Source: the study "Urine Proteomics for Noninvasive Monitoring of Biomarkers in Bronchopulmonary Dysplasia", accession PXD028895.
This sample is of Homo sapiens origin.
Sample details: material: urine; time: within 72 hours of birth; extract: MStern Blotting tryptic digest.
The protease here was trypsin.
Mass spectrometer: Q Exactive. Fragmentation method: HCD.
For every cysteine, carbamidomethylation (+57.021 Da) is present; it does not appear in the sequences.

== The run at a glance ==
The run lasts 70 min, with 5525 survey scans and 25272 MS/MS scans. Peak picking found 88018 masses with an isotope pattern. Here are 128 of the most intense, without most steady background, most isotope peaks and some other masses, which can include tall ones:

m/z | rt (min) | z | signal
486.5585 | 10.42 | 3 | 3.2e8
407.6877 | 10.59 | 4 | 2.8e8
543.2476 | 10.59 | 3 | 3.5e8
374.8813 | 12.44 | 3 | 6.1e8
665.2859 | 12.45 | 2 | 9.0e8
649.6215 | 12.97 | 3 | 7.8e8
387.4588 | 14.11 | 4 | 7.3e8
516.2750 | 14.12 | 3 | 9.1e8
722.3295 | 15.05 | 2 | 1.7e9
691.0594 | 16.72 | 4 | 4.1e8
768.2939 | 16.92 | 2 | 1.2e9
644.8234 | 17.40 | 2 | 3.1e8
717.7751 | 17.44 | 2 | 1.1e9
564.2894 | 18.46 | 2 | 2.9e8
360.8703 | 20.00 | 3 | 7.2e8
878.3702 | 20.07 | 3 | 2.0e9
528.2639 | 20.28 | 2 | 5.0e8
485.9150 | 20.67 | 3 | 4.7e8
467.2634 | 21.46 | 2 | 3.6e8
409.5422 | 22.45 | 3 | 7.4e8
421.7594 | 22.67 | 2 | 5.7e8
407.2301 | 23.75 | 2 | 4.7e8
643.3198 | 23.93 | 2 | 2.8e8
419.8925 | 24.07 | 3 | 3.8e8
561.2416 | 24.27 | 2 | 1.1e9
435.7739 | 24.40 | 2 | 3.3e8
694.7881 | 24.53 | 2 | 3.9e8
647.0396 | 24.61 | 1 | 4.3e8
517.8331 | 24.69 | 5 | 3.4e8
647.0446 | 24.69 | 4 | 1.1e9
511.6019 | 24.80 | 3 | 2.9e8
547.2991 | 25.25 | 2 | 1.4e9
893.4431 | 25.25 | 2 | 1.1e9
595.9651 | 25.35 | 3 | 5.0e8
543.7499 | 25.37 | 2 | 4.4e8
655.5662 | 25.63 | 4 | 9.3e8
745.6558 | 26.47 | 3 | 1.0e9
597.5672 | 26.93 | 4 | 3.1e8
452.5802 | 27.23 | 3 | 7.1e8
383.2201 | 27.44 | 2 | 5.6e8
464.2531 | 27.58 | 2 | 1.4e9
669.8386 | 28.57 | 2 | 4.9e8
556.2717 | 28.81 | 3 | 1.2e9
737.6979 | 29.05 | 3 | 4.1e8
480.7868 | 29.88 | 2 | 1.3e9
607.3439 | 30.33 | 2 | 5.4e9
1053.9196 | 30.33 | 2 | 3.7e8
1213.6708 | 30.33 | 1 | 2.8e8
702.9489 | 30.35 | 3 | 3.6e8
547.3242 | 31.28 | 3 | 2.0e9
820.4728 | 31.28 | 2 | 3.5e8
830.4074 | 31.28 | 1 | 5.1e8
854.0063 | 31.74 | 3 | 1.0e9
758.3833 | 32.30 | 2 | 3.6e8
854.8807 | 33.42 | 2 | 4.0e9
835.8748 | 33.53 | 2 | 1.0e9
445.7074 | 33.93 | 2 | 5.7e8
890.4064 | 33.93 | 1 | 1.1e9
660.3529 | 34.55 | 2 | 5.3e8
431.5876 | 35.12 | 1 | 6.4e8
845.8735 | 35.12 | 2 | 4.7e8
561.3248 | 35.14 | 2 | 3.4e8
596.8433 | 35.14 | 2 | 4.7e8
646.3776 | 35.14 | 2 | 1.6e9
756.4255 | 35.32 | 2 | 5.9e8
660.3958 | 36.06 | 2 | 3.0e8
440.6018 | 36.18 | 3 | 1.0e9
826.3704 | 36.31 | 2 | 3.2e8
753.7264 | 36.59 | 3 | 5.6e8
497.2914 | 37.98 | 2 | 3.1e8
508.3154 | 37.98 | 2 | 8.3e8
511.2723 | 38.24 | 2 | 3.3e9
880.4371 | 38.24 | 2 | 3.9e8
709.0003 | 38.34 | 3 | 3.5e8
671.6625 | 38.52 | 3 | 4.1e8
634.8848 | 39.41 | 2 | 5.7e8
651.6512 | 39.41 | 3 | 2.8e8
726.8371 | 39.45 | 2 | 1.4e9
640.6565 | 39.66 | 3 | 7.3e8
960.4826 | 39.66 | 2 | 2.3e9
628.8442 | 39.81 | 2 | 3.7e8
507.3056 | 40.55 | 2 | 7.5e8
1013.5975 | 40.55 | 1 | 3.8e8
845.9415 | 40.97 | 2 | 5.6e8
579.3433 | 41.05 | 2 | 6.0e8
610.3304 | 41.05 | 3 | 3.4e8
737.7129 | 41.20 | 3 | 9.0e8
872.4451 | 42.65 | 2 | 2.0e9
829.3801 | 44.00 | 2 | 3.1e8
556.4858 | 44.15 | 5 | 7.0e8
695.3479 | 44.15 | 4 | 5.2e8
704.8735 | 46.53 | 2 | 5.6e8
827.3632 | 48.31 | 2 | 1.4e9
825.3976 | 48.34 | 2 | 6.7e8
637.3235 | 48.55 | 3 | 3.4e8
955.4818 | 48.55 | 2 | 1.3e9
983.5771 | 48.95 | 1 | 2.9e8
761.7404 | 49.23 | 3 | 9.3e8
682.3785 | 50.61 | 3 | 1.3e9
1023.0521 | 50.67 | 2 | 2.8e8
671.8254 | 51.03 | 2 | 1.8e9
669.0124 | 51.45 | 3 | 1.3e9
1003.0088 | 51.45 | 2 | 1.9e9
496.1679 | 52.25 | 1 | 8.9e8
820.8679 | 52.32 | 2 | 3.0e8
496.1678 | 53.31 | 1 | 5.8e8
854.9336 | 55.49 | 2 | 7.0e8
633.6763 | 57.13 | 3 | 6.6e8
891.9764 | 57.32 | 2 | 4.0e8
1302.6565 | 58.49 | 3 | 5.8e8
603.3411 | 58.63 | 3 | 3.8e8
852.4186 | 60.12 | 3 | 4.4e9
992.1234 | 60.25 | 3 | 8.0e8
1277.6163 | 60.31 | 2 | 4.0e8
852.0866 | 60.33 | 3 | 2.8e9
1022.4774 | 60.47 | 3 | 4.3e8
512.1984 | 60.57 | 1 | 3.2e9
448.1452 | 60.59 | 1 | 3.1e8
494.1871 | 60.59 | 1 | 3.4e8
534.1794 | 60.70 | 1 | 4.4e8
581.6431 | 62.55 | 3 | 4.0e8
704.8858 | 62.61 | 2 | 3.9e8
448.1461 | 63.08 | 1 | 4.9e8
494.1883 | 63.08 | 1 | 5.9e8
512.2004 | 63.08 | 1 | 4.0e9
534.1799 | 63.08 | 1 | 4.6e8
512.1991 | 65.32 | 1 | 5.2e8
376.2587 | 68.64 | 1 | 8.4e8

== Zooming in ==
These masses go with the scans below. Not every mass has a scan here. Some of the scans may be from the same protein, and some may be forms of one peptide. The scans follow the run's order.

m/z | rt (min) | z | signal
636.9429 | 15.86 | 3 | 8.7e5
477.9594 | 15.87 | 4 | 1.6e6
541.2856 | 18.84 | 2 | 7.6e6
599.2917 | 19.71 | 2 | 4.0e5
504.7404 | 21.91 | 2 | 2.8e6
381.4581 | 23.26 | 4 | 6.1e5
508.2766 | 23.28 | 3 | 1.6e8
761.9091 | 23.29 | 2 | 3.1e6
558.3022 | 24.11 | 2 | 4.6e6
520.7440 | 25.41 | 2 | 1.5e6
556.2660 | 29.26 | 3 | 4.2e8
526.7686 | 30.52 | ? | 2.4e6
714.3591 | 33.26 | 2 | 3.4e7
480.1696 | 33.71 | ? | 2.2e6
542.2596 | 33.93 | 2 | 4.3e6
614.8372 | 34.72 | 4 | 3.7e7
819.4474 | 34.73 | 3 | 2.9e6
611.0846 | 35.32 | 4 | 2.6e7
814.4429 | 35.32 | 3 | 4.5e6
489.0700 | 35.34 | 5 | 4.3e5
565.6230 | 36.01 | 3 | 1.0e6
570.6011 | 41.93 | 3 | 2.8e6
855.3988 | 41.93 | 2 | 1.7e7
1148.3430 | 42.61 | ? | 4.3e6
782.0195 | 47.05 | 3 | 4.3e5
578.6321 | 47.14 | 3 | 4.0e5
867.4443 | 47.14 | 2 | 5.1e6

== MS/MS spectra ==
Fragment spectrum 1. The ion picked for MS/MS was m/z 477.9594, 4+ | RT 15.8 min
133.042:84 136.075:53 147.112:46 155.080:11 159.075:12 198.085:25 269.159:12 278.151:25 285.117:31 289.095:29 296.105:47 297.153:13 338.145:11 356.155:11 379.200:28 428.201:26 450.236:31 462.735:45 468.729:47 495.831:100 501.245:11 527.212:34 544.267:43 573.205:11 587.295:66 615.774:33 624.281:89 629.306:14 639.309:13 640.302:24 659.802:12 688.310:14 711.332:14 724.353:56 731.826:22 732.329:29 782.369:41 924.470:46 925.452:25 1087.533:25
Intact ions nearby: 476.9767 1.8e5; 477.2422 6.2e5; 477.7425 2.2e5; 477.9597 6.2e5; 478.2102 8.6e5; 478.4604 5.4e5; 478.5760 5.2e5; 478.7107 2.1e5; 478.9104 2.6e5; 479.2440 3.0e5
Possible sequences:
* AGCSASGACYSLHHATMK | 0.99
Peak annotations:
133.042 → imm. C(cam)
136.075 → imm. Y
147.112 → y1
159.075 → internal-SA
278.151 → y2
289.095 → b3
379.200 → y3
450.236 → y4
462.735 → y8(2+)
501.245 → internal-YSLH
544.267 → y9(2+)
573.205 → b7-H2O
587.295 → y5
615.774 → y10-NH3(2+)
624.281 → y10(2+)
659.802 → y11(2+)
688.310 → y12(2+)
724.353 → y6
731.826 → y13(2+)
732.329 → y13(2+) isotope
924.470 → y8
1087.533 → y9

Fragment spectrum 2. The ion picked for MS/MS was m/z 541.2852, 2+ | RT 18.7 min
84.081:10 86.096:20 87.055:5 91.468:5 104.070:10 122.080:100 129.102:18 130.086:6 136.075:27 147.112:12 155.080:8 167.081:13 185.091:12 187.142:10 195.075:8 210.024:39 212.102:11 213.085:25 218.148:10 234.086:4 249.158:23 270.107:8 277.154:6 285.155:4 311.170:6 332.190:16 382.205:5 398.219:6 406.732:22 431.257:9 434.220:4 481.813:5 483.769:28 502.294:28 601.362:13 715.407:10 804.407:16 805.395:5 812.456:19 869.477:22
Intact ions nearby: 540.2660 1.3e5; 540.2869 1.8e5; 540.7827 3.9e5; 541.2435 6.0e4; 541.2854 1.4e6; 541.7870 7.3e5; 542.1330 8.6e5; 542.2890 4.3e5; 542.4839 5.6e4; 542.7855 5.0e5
Possible sequences:
* (+27.99)-SPGPNVAVNAK | 0.65
* S(+27.99)PGPNVAVNAK | 0.25
The peaks do not settle the modification site.
Peak annotations, assuming the first:
84.081 → imm. K-NH3
87.055 → imm. N
129.102 → y1-H2O
130.086 → y1-NH3
147.112 → y1
155.080 → internal-PG
185.091 → a2
195.075 → b2-H2O
212.102 → internal-PN
213.085 → b2
218.148 → y2
270.107 → b3
285.155 → internal-NVA
311.170 → internal-PNV
332.190 → y3
382.205 → internal-PNVA
398.219 → y8-NH3(2+)
406.732 → y8(2+)
431.257 → y4
483.769 → y10(2+)
502.294 → y5
601.362 → y6
715.407 → y7
812.456 → y8
869.477 → y9

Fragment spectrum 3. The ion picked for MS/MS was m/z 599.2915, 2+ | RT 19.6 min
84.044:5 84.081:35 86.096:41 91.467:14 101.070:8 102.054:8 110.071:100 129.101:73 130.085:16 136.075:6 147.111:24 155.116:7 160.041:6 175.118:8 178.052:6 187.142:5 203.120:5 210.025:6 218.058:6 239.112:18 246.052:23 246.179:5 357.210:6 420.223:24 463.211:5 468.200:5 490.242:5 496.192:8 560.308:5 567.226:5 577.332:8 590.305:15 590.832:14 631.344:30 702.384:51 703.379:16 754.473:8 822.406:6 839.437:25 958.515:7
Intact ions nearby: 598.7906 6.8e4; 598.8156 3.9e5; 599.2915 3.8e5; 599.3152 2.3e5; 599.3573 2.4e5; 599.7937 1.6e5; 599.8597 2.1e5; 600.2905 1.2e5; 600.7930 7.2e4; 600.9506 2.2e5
Possible sequences:
* (+27.99)-GCLHAATLNGR | 0.80
Peak annotations:
86.096 → imm. L/I
110.071 → imm. H
175.118 → y1
218.058 → a2
246.052 → b2
357.210 → internal-AATL
420.223 → y8(2+)
468.200 → a4
496.192 → b4
560.308 → y5
567.226 → b5
631.344 → y6
702.384 → y7
822.406 → y8-NH3
839.437 → y8

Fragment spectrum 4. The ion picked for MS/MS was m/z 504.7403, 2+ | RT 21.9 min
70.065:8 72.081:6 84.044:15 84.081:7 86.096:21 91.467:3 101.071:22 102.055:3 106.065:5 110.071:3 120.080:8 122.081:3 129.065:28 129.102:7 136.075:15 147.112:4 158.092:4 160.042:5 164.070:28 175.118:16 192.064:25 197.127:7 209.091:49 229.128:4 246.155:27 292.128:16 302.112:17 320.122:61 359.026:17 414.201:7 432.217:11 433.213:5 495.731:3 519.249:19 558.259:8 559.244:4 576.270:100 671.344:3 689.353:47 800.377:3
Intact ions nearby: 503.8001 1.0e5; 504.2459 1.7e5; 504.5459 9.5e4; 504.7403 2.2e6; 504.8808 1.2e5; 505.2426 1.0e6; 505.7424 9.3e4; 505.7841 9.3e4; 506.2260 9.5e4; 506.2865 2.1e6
Possible sequences:
* (+27.99)-YQLGSGEAR | 0.90
Peak annotations:
84.044 → imm. E-H2O
86.096 → imm. L/I
101.071 → imm. Q
102.055 → imm. E
136.075 → imm. Y
158.092 → y1-NH3
164.070 → a1
175.118 → y1
192.064 → b1
229.128 → y2-NH3
246.155 → y2
292.128 → a2
302.112 → b2-H2O
320.122 → b2
432.217 → y4
495.731 → precursor-H2O(2+)
519.249 → y5
558.259 → y6-H2O
559.244 → b5-H2O
576.270 → y6
671.344 → y7-H2O
689.353 → y7
800.377 → y8-NH3

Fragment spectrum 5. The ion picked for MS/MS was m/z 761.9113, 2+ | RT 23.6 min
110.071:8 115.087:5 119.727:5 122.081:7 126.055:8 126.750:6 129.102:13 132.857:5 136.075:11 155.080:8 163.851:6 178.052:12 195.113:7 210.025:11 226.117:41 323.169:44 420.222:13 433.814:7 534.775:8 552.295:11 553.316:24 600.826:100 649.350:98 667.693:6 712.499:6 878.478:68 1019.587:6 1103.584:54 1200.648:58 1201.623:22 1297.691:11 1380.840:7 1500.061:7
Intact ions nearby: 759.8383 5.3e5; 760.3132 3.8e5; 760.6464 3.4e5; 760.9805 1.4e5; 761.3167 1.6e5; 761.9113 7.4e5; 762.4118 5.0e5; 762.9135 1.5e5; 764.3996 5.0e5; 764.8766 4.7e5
Possible sequences:
* PGAPPPQPLDLQHR | 0.90
Peak annotations:
110.071 → imm. H
155.080 → b2
195.113 → internal-PP
226.117 → b3
323.169 → b4
420.222 → b5
552.295 → y9(2+)
553.316 → y4
600.826 → y10(2+)
649.350 → y11(2+)
878.478 → y7
1103.584 → y9
1200.648 → y10
1297.691 → y11

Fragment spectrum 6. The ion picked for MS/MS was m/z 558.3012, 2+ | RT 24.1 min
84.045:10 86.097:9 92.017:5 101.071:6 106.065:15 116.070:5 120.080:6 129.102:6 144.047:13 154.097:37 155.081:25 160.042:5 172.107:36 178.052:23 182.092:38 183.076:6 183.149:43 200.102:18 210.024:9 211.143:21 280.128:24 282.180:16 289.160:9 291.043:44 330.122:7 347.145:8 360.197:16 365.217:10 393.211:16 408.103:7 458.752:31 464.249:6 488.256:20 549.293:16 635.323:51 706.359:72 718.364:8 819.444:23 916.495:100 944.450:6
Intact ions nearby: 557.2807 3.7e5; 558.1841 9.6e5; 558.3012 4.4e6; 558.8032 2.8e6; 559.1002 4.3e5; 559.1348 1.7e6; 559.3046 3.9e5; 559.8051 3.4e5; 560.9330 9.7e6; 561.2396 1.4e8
Possible sequences:
* QAPLAFQAGGR | 0.99
Peak annotations:
84.045 → imm. Q-NH3
86.097 → imm. L/I
101.071 → a1
120.080 → imm. F
172.107 → a2
182.092 → b2-H2O
183.076 → b2-NH3
183.149 → internal-PL-CO
200.102 → b2
211.143 → internal-PL
280.128 → b3-NH3
282.180 → internal-APL
289.160 → y3
360.197 → y4
393.211 → b4-NH3
458.752 → y9(2+)
464.249 → b5-NH3
488.256 → y5
549.293 → precursor-H2O(2+)
635.323 → y6
706.359 → y7
819.444 → y8
916.495 → y9

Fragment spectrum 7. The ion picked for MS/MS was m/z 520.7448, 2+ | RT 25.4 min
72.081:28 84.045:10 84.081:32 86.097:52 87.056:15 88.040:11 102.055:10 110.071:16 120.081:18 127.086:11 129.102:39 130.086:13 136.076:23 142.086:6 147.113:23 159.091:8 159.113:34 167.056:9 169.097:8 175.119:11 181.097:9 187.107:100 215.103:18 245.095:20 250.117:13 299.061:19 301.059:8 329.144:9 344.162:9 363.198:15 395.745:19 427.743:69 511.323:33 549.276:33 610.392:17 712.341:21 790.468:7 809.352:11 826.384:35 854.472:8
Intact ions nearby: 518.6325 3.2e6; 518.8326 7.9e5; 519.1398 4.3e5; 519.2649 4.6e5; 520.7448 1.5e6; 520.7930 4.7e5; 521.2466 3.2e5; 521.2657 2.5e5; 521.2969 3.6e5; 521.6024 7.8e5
Possible sequences:
* DVNYWTSR | 0.99
Peak annotations:
72.081 → imm. V
87.056 → imm. N
88.040 → a1
136.076 → imm. Y
159.091 → imm. W
175.119 → y1
187.107 → a2
215.103 → b2
329.144 → b3
363.198 → y3
549.276 → y4
712.341 → y5
809.352 → y6-NH3
826.384 → y6

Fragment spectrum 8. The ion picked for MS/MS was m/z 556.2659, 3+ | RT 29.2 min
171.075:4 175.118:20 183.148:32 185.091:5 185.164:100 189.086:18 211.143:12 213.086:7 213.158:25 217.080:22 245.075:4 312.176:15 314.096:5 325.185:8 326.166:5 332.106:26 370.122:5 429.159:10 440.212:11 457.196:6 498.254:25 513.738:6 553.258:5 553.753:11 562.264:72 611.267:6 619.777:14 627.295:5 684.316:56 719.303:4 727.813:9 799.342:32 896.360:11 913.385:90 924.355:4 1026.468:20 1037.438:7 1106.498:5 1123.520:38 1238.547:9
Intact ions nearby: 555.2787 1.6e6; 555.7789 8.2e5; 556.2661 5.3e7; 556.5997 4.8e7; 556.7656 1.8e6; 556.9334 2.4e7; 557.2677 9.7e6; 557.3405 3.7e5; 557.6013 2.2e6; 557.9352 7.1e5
Possible sequences:
* LVSEDPINDGEWHR | 0.99
Peak annotations:
175.118 → y1
183.148 → internal-PI-CO
185.091 → internal-DP-CO
185.164 → a2
189.086 → internal-SE-CO
211.143 → internal-PI
213.086 → internal-DP
213.158 → b2
217.080 → internal-SE
245.075 → internal-ED
312.176 → y2
314.096 → internal-SED-H2O
325.185 → internal-PIN
326.166 → internal-DPI
332.106 → internal-SED
429.159 → internal-SEDP
440.212 → internal-DPIN
457.196 → y7(2+)
498.254 → y3
513.738 → y8(2+)
553.258 → y9-H2O(2+)
553.753 → y9-NH3(2+)
562.264 → y9(2+)
611.267 → y10-NH3(2+)
619.777 → y10(2+)
627.295 → y4
684.316 → y5
719.303 → y12-NH3(2+)
727.813 → y12(2+)
799.342 → y6
896.360 → y7-NH3
913.385 → y7
1026.468 → y8
1106.498 → y9-NH3
1123.520 → y9
1238.547 → y10

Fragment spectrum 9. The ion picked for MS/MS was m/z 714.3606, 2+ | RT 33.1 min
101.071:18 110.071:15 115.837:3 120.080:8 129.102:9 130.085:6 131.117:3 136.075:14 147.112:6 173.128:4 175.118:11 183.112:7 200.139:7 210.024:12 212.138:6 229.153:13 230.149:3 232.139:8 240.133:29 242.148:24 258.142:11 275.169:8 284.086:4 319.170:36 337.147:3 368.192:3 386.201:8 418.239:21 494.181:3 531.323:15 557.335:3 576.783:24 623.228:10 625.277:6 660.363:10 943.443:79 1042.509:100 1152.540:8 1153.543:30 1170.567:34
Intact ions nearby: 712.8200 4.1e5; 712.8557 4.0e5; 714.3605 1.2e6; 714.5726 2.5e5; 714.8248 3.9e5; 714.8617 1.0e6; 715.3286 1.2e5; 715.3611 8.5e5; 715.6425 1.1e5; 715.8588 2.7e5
Possible sequences:
* GSIQVD(-18.01)GEELVSGR | 0.75
* GSIQVDGE(-18.01)ELVSGR | 0.15
The peaks do not settle the modification site.
Peak annotations, assuming the first:
101.071 → imm. Q
175.118 → y1
230.149 → a3
232.139 → y2
240.133 → b3-H2O
242.148 → internal-IQ
258.142 → b3
284.086 → internal-D(-18.01)GE
319.170 → y3
368.192 → b4-H2O
386.201 → b4
418.239 → y4
531.323 → y5
576.783 → y11-H2O(2+)
660.363 → y6
943.443 → y9
1042.509 → y10
1153.543 → y11-NH3
1170.567 → y11

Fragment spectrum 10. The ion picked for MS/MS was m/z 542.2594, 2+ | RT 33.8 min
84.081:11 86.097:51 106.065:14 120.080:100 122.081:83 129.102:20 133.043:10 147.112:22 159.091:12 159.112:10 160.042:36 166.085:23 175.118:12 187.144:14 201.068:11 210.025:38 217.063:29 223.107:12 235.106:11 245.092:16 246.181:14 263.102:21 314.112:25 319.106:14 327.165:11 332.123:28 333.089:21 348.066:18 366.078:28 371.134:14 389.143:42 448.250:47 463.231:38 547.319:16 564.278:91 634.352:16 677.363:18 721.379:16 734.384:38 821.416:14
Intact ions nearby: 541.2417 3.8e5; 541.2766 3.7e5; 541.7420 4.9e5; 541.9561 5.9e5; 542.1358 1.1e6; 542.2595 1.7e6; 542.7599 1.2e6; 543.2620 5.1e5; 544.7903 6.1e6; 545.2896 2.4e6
Possible sequences:
* (+27.99)-FSSGITGCVK | 0.75
* FS(+27.99)SGITGCVK | 0.10
The peaks do not settle the modification site.
Peak annotations, assuming the first:
84.081 → imm. K-NH3
86.097 → imm. L/I
120.080 → imm. F
129.102 → y1-H2O
133.043 → imm. C(cam)
147.112 → y1
235.106 → a2
245.092 → b2-H2O
246.181 → y2
263.102 → b2
319.106 → internal-TGC
332.123 → b3-H2O
389.143 → b4-H2O
463.231 → y4
564.278 → y5
677.363 → y6
734.384 → y7
821.416 → y8

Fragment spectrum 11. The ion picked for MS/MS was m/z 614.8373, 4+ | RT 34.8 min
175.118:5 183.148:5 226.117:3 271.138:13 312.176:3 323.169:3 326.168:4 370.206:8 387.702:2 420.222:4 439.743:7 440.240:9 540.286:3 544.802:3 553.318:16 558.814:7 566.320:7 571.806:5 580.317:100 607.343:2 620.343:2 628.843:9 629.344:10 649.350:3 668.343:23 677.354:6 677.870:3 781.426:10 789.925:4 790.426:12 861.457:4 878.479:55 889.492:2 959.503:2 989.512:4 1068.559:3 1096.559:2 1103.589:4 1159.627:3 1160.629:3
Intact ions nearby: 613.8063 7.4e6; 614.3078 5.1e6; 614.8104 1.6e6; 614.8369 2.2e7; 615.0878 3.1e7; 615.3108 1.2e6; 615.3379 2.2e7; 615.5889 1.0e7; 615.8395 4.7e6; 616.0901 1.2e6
Relative to scan 5, the neutral mass is about 933.51 Da heavier. The peaks in common include scan 5's y4, y7, y9 and y11(2+). Moved by the same mass: scan 5's b3 to 1159.627 (b11 here).
Possible sequences:
* (+43.01)-NLVLHSARPGAPPPQPLDLQHR | 0.85
Peak annotations:
175.118 → y1
226.117 → internal-PQ
271.138 → b2
312.176 → y2
323.169 → internal-PPQ
326.168 → internal-PLD
370.206 → b3
420.222 → internal-PPPQ
439.743 → y7(2+)
544.802 → b10(2+)
553.318 → y4
571.806 → b11-NH3(2+)
580.317 → b11(2+)
620.343 → b5
628.843 → b12(2+)
629.344 → b12(2+) isotope
649.350 → y11(2+)
668.343 → y5
781.426 → y6
789.925 → b15(2+)
861.457 → y7-NH3
878.479 → y7
989.512 → y8-NH3
1103.589 → y9
1159.627 → b11
1160.629 → b11 isotope

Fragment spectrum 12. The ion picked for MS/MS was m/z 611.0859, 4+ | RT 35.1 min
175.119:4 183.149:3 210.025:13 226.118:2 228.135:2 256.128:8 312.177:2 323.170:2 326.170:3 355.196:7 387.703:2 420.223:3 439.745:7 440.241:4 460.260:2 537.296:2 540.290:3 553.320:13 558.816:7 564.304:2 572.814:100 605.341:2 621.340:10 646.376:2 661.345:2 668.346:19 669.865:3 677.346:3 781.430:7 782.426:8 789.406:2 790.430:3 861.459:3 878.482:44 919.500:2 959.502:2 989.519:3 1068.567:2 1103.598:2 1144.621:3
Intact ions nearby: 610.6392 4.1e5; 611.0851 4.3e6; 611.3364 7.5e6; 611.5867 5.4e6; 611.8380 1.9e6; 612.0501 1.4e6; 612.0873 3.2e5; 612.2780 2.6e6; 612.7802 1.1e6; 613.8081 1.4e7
Relative to scan 11, this peptide measures about 15.01 Da lighter. Shared peaks include that scan's y1, y2, y4, y5, y6, y7, y7(2+) and y9. Shifted by that mass, divided by the ion's charge: that scan's b2 to 256.128, b3 to 355.196, b5 to 605.341, b10(2+) to 537.296, b11 to 1144.621.
Possible sequences:
* (+27.99)-NLVLHSARPGAPPPQPLDLQHR | 0.90
Peak annotations:
175.119 → y1
226.118 → internal-PQ
228.135 → a2
256.128 → b2
312.177 → y2
323.170 → internal-PPQ
326.170 → internal-PLD
355.196 → b3
420.223 → internal-PPPQ
439.745 → y7(2+)
460.260 → b8(2+)
537.296 → b10(2+)
553.320 → y4
564.304 → b11-NH3(2+)
572.814 → b11(2+)
605.341 → b5
621.340 → b12(2+)
668.346 → y5
669.865 → b13(2+)
781.430 → y6
782.426 → b15(2+)
861.459 → y7-NH3
878.482 → y7
989.519 → y8-NH3
1103.598 → y9
1144.621 → b11

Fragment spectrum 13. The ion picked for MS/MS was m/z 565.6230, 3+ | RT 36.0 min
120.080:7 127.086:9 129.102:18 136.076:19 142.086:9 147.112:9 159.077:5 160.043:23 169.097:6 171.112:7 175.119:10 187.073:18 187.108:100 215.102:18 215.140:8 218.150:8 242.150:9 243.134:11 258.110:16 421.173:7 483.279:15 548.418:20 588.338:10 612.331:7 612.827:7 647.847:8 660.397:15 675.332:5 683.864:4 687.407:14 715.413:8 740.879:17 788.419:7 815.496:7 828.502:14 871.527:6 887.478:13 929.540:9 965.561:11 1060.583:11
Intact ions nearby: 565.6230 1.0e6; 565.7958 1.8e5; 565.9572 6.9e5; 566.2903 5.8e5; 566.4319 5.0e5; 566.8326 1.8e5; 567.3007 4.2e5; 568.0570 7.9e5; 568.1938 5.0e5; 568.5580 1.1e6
Possible sequences:
* DVDAAYMNKVELQAK | 0.90
Peak annotations:
129.102 → y1-H2O
136.076 → imm. Y
147.112 → y1
159.077 → internal-DA-CO
187.073 → internal-DA
187.108 → a2
215.102 → b2
215.140 → internal-EL-CO
218.150 → y2
242.150 → internal-LQ
243.134 → internal-EL
258.110 → internal-DAA
421.173 → internal-DAAY
588.338 → y5
612.331 → y10(2+)
612.827 → y10(2+) isotope
647.847 → y11(2+)
675.332 → b12(2+)
687.407 → y6
740.879 → y13(2+)
815.496 → y7
929.540 → y8
1060.583 → y9

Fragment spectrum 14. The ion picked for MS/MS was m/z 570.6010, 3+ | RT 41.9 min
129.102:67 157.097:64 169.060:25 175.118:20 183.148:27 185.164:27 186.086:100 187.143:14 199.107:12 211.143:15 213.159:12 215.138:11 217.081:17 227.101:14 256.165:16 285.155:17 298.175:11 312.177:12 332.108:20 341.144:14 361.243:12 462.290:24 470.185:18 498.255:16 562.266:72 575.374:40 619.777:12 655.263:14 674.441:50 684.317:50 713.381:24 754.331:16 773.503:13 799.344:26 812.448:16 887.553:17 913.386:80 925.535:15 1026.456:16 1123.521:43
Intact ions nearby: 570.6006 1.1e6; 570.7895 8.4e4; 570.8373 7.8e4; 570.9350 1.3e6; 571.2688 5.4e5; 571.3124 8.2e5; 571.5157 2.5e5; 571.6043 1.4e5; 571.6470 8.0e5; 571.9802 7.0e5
Against scan 8, this peptide measures about 43.01 Da heavier. The peaks in common include scan 8's y1, y2, y3, y6, y7, y9, y9(2+) and y10(2+). Shifted by that mass: scan 8's b2 to 256.165.
Possible sequences:
* (+43.01)-LVSEDPINDGEWHR | 0.85
Peak annotations:
129.102 → a1
157.097 → b1
175.118 → y1
183.148 → internal-PI-CO
211.143 → internal-PI
217.081 → internal-SE
256.165 → b2
312.177 → y2
332.108 → internal-SED
498.255 → y3
562.266 → y9(2+)
619.777 → y10(2+)
684.317 → b6
799.344 → y6
913.386 → y7
1123.521 → y9

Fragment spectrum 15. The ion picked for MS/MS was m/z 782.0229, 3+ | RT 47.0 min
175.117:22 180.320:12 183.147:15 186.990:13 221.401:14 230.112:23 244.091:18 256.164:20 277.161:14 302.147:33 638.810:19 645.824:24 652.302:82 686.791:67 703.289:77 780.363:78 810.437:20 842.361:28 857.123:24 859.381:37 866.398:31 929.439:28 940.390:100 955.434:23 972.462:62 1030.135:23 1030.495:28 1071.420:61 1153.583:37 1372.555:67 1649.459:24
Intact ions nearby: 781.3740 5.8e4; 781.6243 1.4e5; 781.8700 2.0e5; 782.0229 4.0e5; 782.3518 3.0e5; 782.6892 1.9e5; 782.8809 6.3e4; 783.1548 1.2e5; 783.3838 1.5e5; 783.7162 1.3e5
Possible sequences:
* GSCFHRIIPGFMCQGGDFTR via the M+1 peak | 0.90
Peak annotations:
175.117 → y1
302.147 → internal-PGF
652.302 → y6
686.791 → y12(2+)
780.363 → y7
866.398 → b15-NH3(2+)
940.390 → y8
1071.420 → y9
1372.555 → y12

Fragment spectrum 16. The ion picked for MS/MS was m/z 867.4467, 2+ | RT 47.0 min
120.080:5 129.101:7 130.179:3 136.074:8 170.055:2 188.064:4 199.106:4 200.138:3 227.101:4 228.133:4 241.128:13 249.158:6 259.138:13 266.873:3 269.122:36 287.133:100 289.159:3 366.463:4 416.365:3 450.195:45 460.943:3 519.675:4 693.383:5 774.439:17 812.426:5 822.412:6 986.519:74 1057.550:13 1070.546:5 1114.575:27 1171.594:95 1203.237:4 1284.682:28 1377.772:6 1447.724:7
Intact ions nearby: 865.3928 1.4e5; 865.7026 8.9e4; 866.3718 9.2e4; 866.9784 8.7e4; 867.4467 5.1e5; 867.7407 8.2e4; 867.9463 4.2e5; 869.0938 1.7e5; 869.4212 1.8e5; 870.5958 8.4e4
Possible sequences:
* (+43.01)-GSVYIGGAPDVATLTGGR | 0.85
Peak annotations:
136.074 → imm. Y
170.055 → b2-H2O
188.064 → b2
228.133 → internal-IGG
259.138 → a3
269.122 → b3-H2O
287.133 → b3
289.159 → y3
450.195 → b4
774.439 → y8
986.519 → y10
1057.550 → y11
1114.575 → y12
1171.594 → y13
1284.682 → y14
1447.724 → y15

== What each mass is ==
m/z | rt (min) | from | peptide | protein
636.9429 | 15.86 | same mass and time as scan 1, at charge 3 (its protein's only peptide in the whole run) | AGCSASGACYSLHHATMK | CLEC14A (rests on one peptide)
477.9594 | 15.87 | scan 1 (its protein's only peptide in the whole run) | AGCSASGACYSLHHATMK | CLEC14A (rests on one peptide)
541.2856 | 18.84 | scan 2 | (+27.99)-SPGPNVAVNAK (site uncertain) | HSPG2
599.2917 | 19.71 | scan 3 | (+27.99)-GCLHAATLNGR (uncertain) | CSPG4, if the peptide is right
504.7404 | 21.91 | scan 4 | (+27.99)-YQLGSGEAR | HSPG2
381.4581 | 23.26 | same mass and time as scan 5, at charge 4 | PGAPPPQPLDLQHR | HSPG2
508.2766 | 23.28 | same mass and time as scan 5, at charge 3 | PGAPPPQPLDLQHR | HSPG2
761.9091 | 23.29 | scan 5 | PGAPPPQPLDLQHR | HSPG2
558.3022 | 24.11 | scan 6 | QAPLAFQAGGR | CSPG4
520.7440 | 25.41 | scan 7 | DVNYWTSR | HAVCR2
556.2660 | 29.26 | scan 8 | LVSEDPINDGEWHR | HSPG2
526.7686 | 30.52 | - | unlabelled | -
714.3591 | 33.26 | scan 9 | GSIQVD(-18.01)GEELVSGR (site uncertain) | HSPG2
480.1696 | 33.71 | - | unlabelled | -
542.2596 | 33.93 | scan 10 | (+27.99)-FSSGITGCVK (site uncertain) | HSPG2
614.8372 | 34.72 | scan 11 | (+43.01)-NLVLHSARPGAPPPQPLDLQHR | HSPG2
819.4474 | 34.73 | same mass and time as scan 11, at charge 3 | (+43.01)-NLVLHSARPGAPPPQPLDLQHR | HSPG2
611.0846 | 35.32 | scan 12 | (+27.99)-NLVLHSARPGAPPPQPLDLQHR | HSPG2
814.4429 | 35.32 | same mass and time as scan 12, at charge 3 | (+27.99)-NLVLHSARPGAPPPQPLDLQHR | HSPG2
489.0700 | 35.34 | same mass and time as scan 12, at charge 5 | (+27.99)-NLVLHSARPGAPPPQPLDLQHR | HSPG2
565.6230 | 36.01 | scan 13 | DVDAAYMNKVELQAK | KRT6A (or a close relative), a contaminant
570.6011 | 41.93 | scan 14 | (+43.01)-LVSEDPINDGEWHR | HSPG2
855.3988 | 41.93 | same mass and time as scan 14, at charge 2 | (+43.01)-LVSEDPINDGEWHR | HSPG2
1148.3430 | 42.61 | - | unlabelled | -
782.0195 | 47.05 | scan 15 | GSCFHRIIPGFMCQGGDFTR via the M+1 peak | PPIA (or a close relative)
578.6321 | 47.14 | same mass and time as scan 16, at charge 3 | (+43.01)-GSVYIGGAPDVATLTGGR | HSPG2
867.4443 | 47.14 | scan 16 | (+43.01)-GSVYIGGAPDVATLTGGR | HSPG2

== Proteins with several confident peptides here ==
- Scans 2, 4, 5, 8, 9, 10, 11, 12, 14 and 16: 8 peptides of Basement membrane-specific heparan sulfate proteoglycan core protein (HSPG2, P98160). These scans cover residues 4273-4295 and 4305-4379 of its 4391 residues.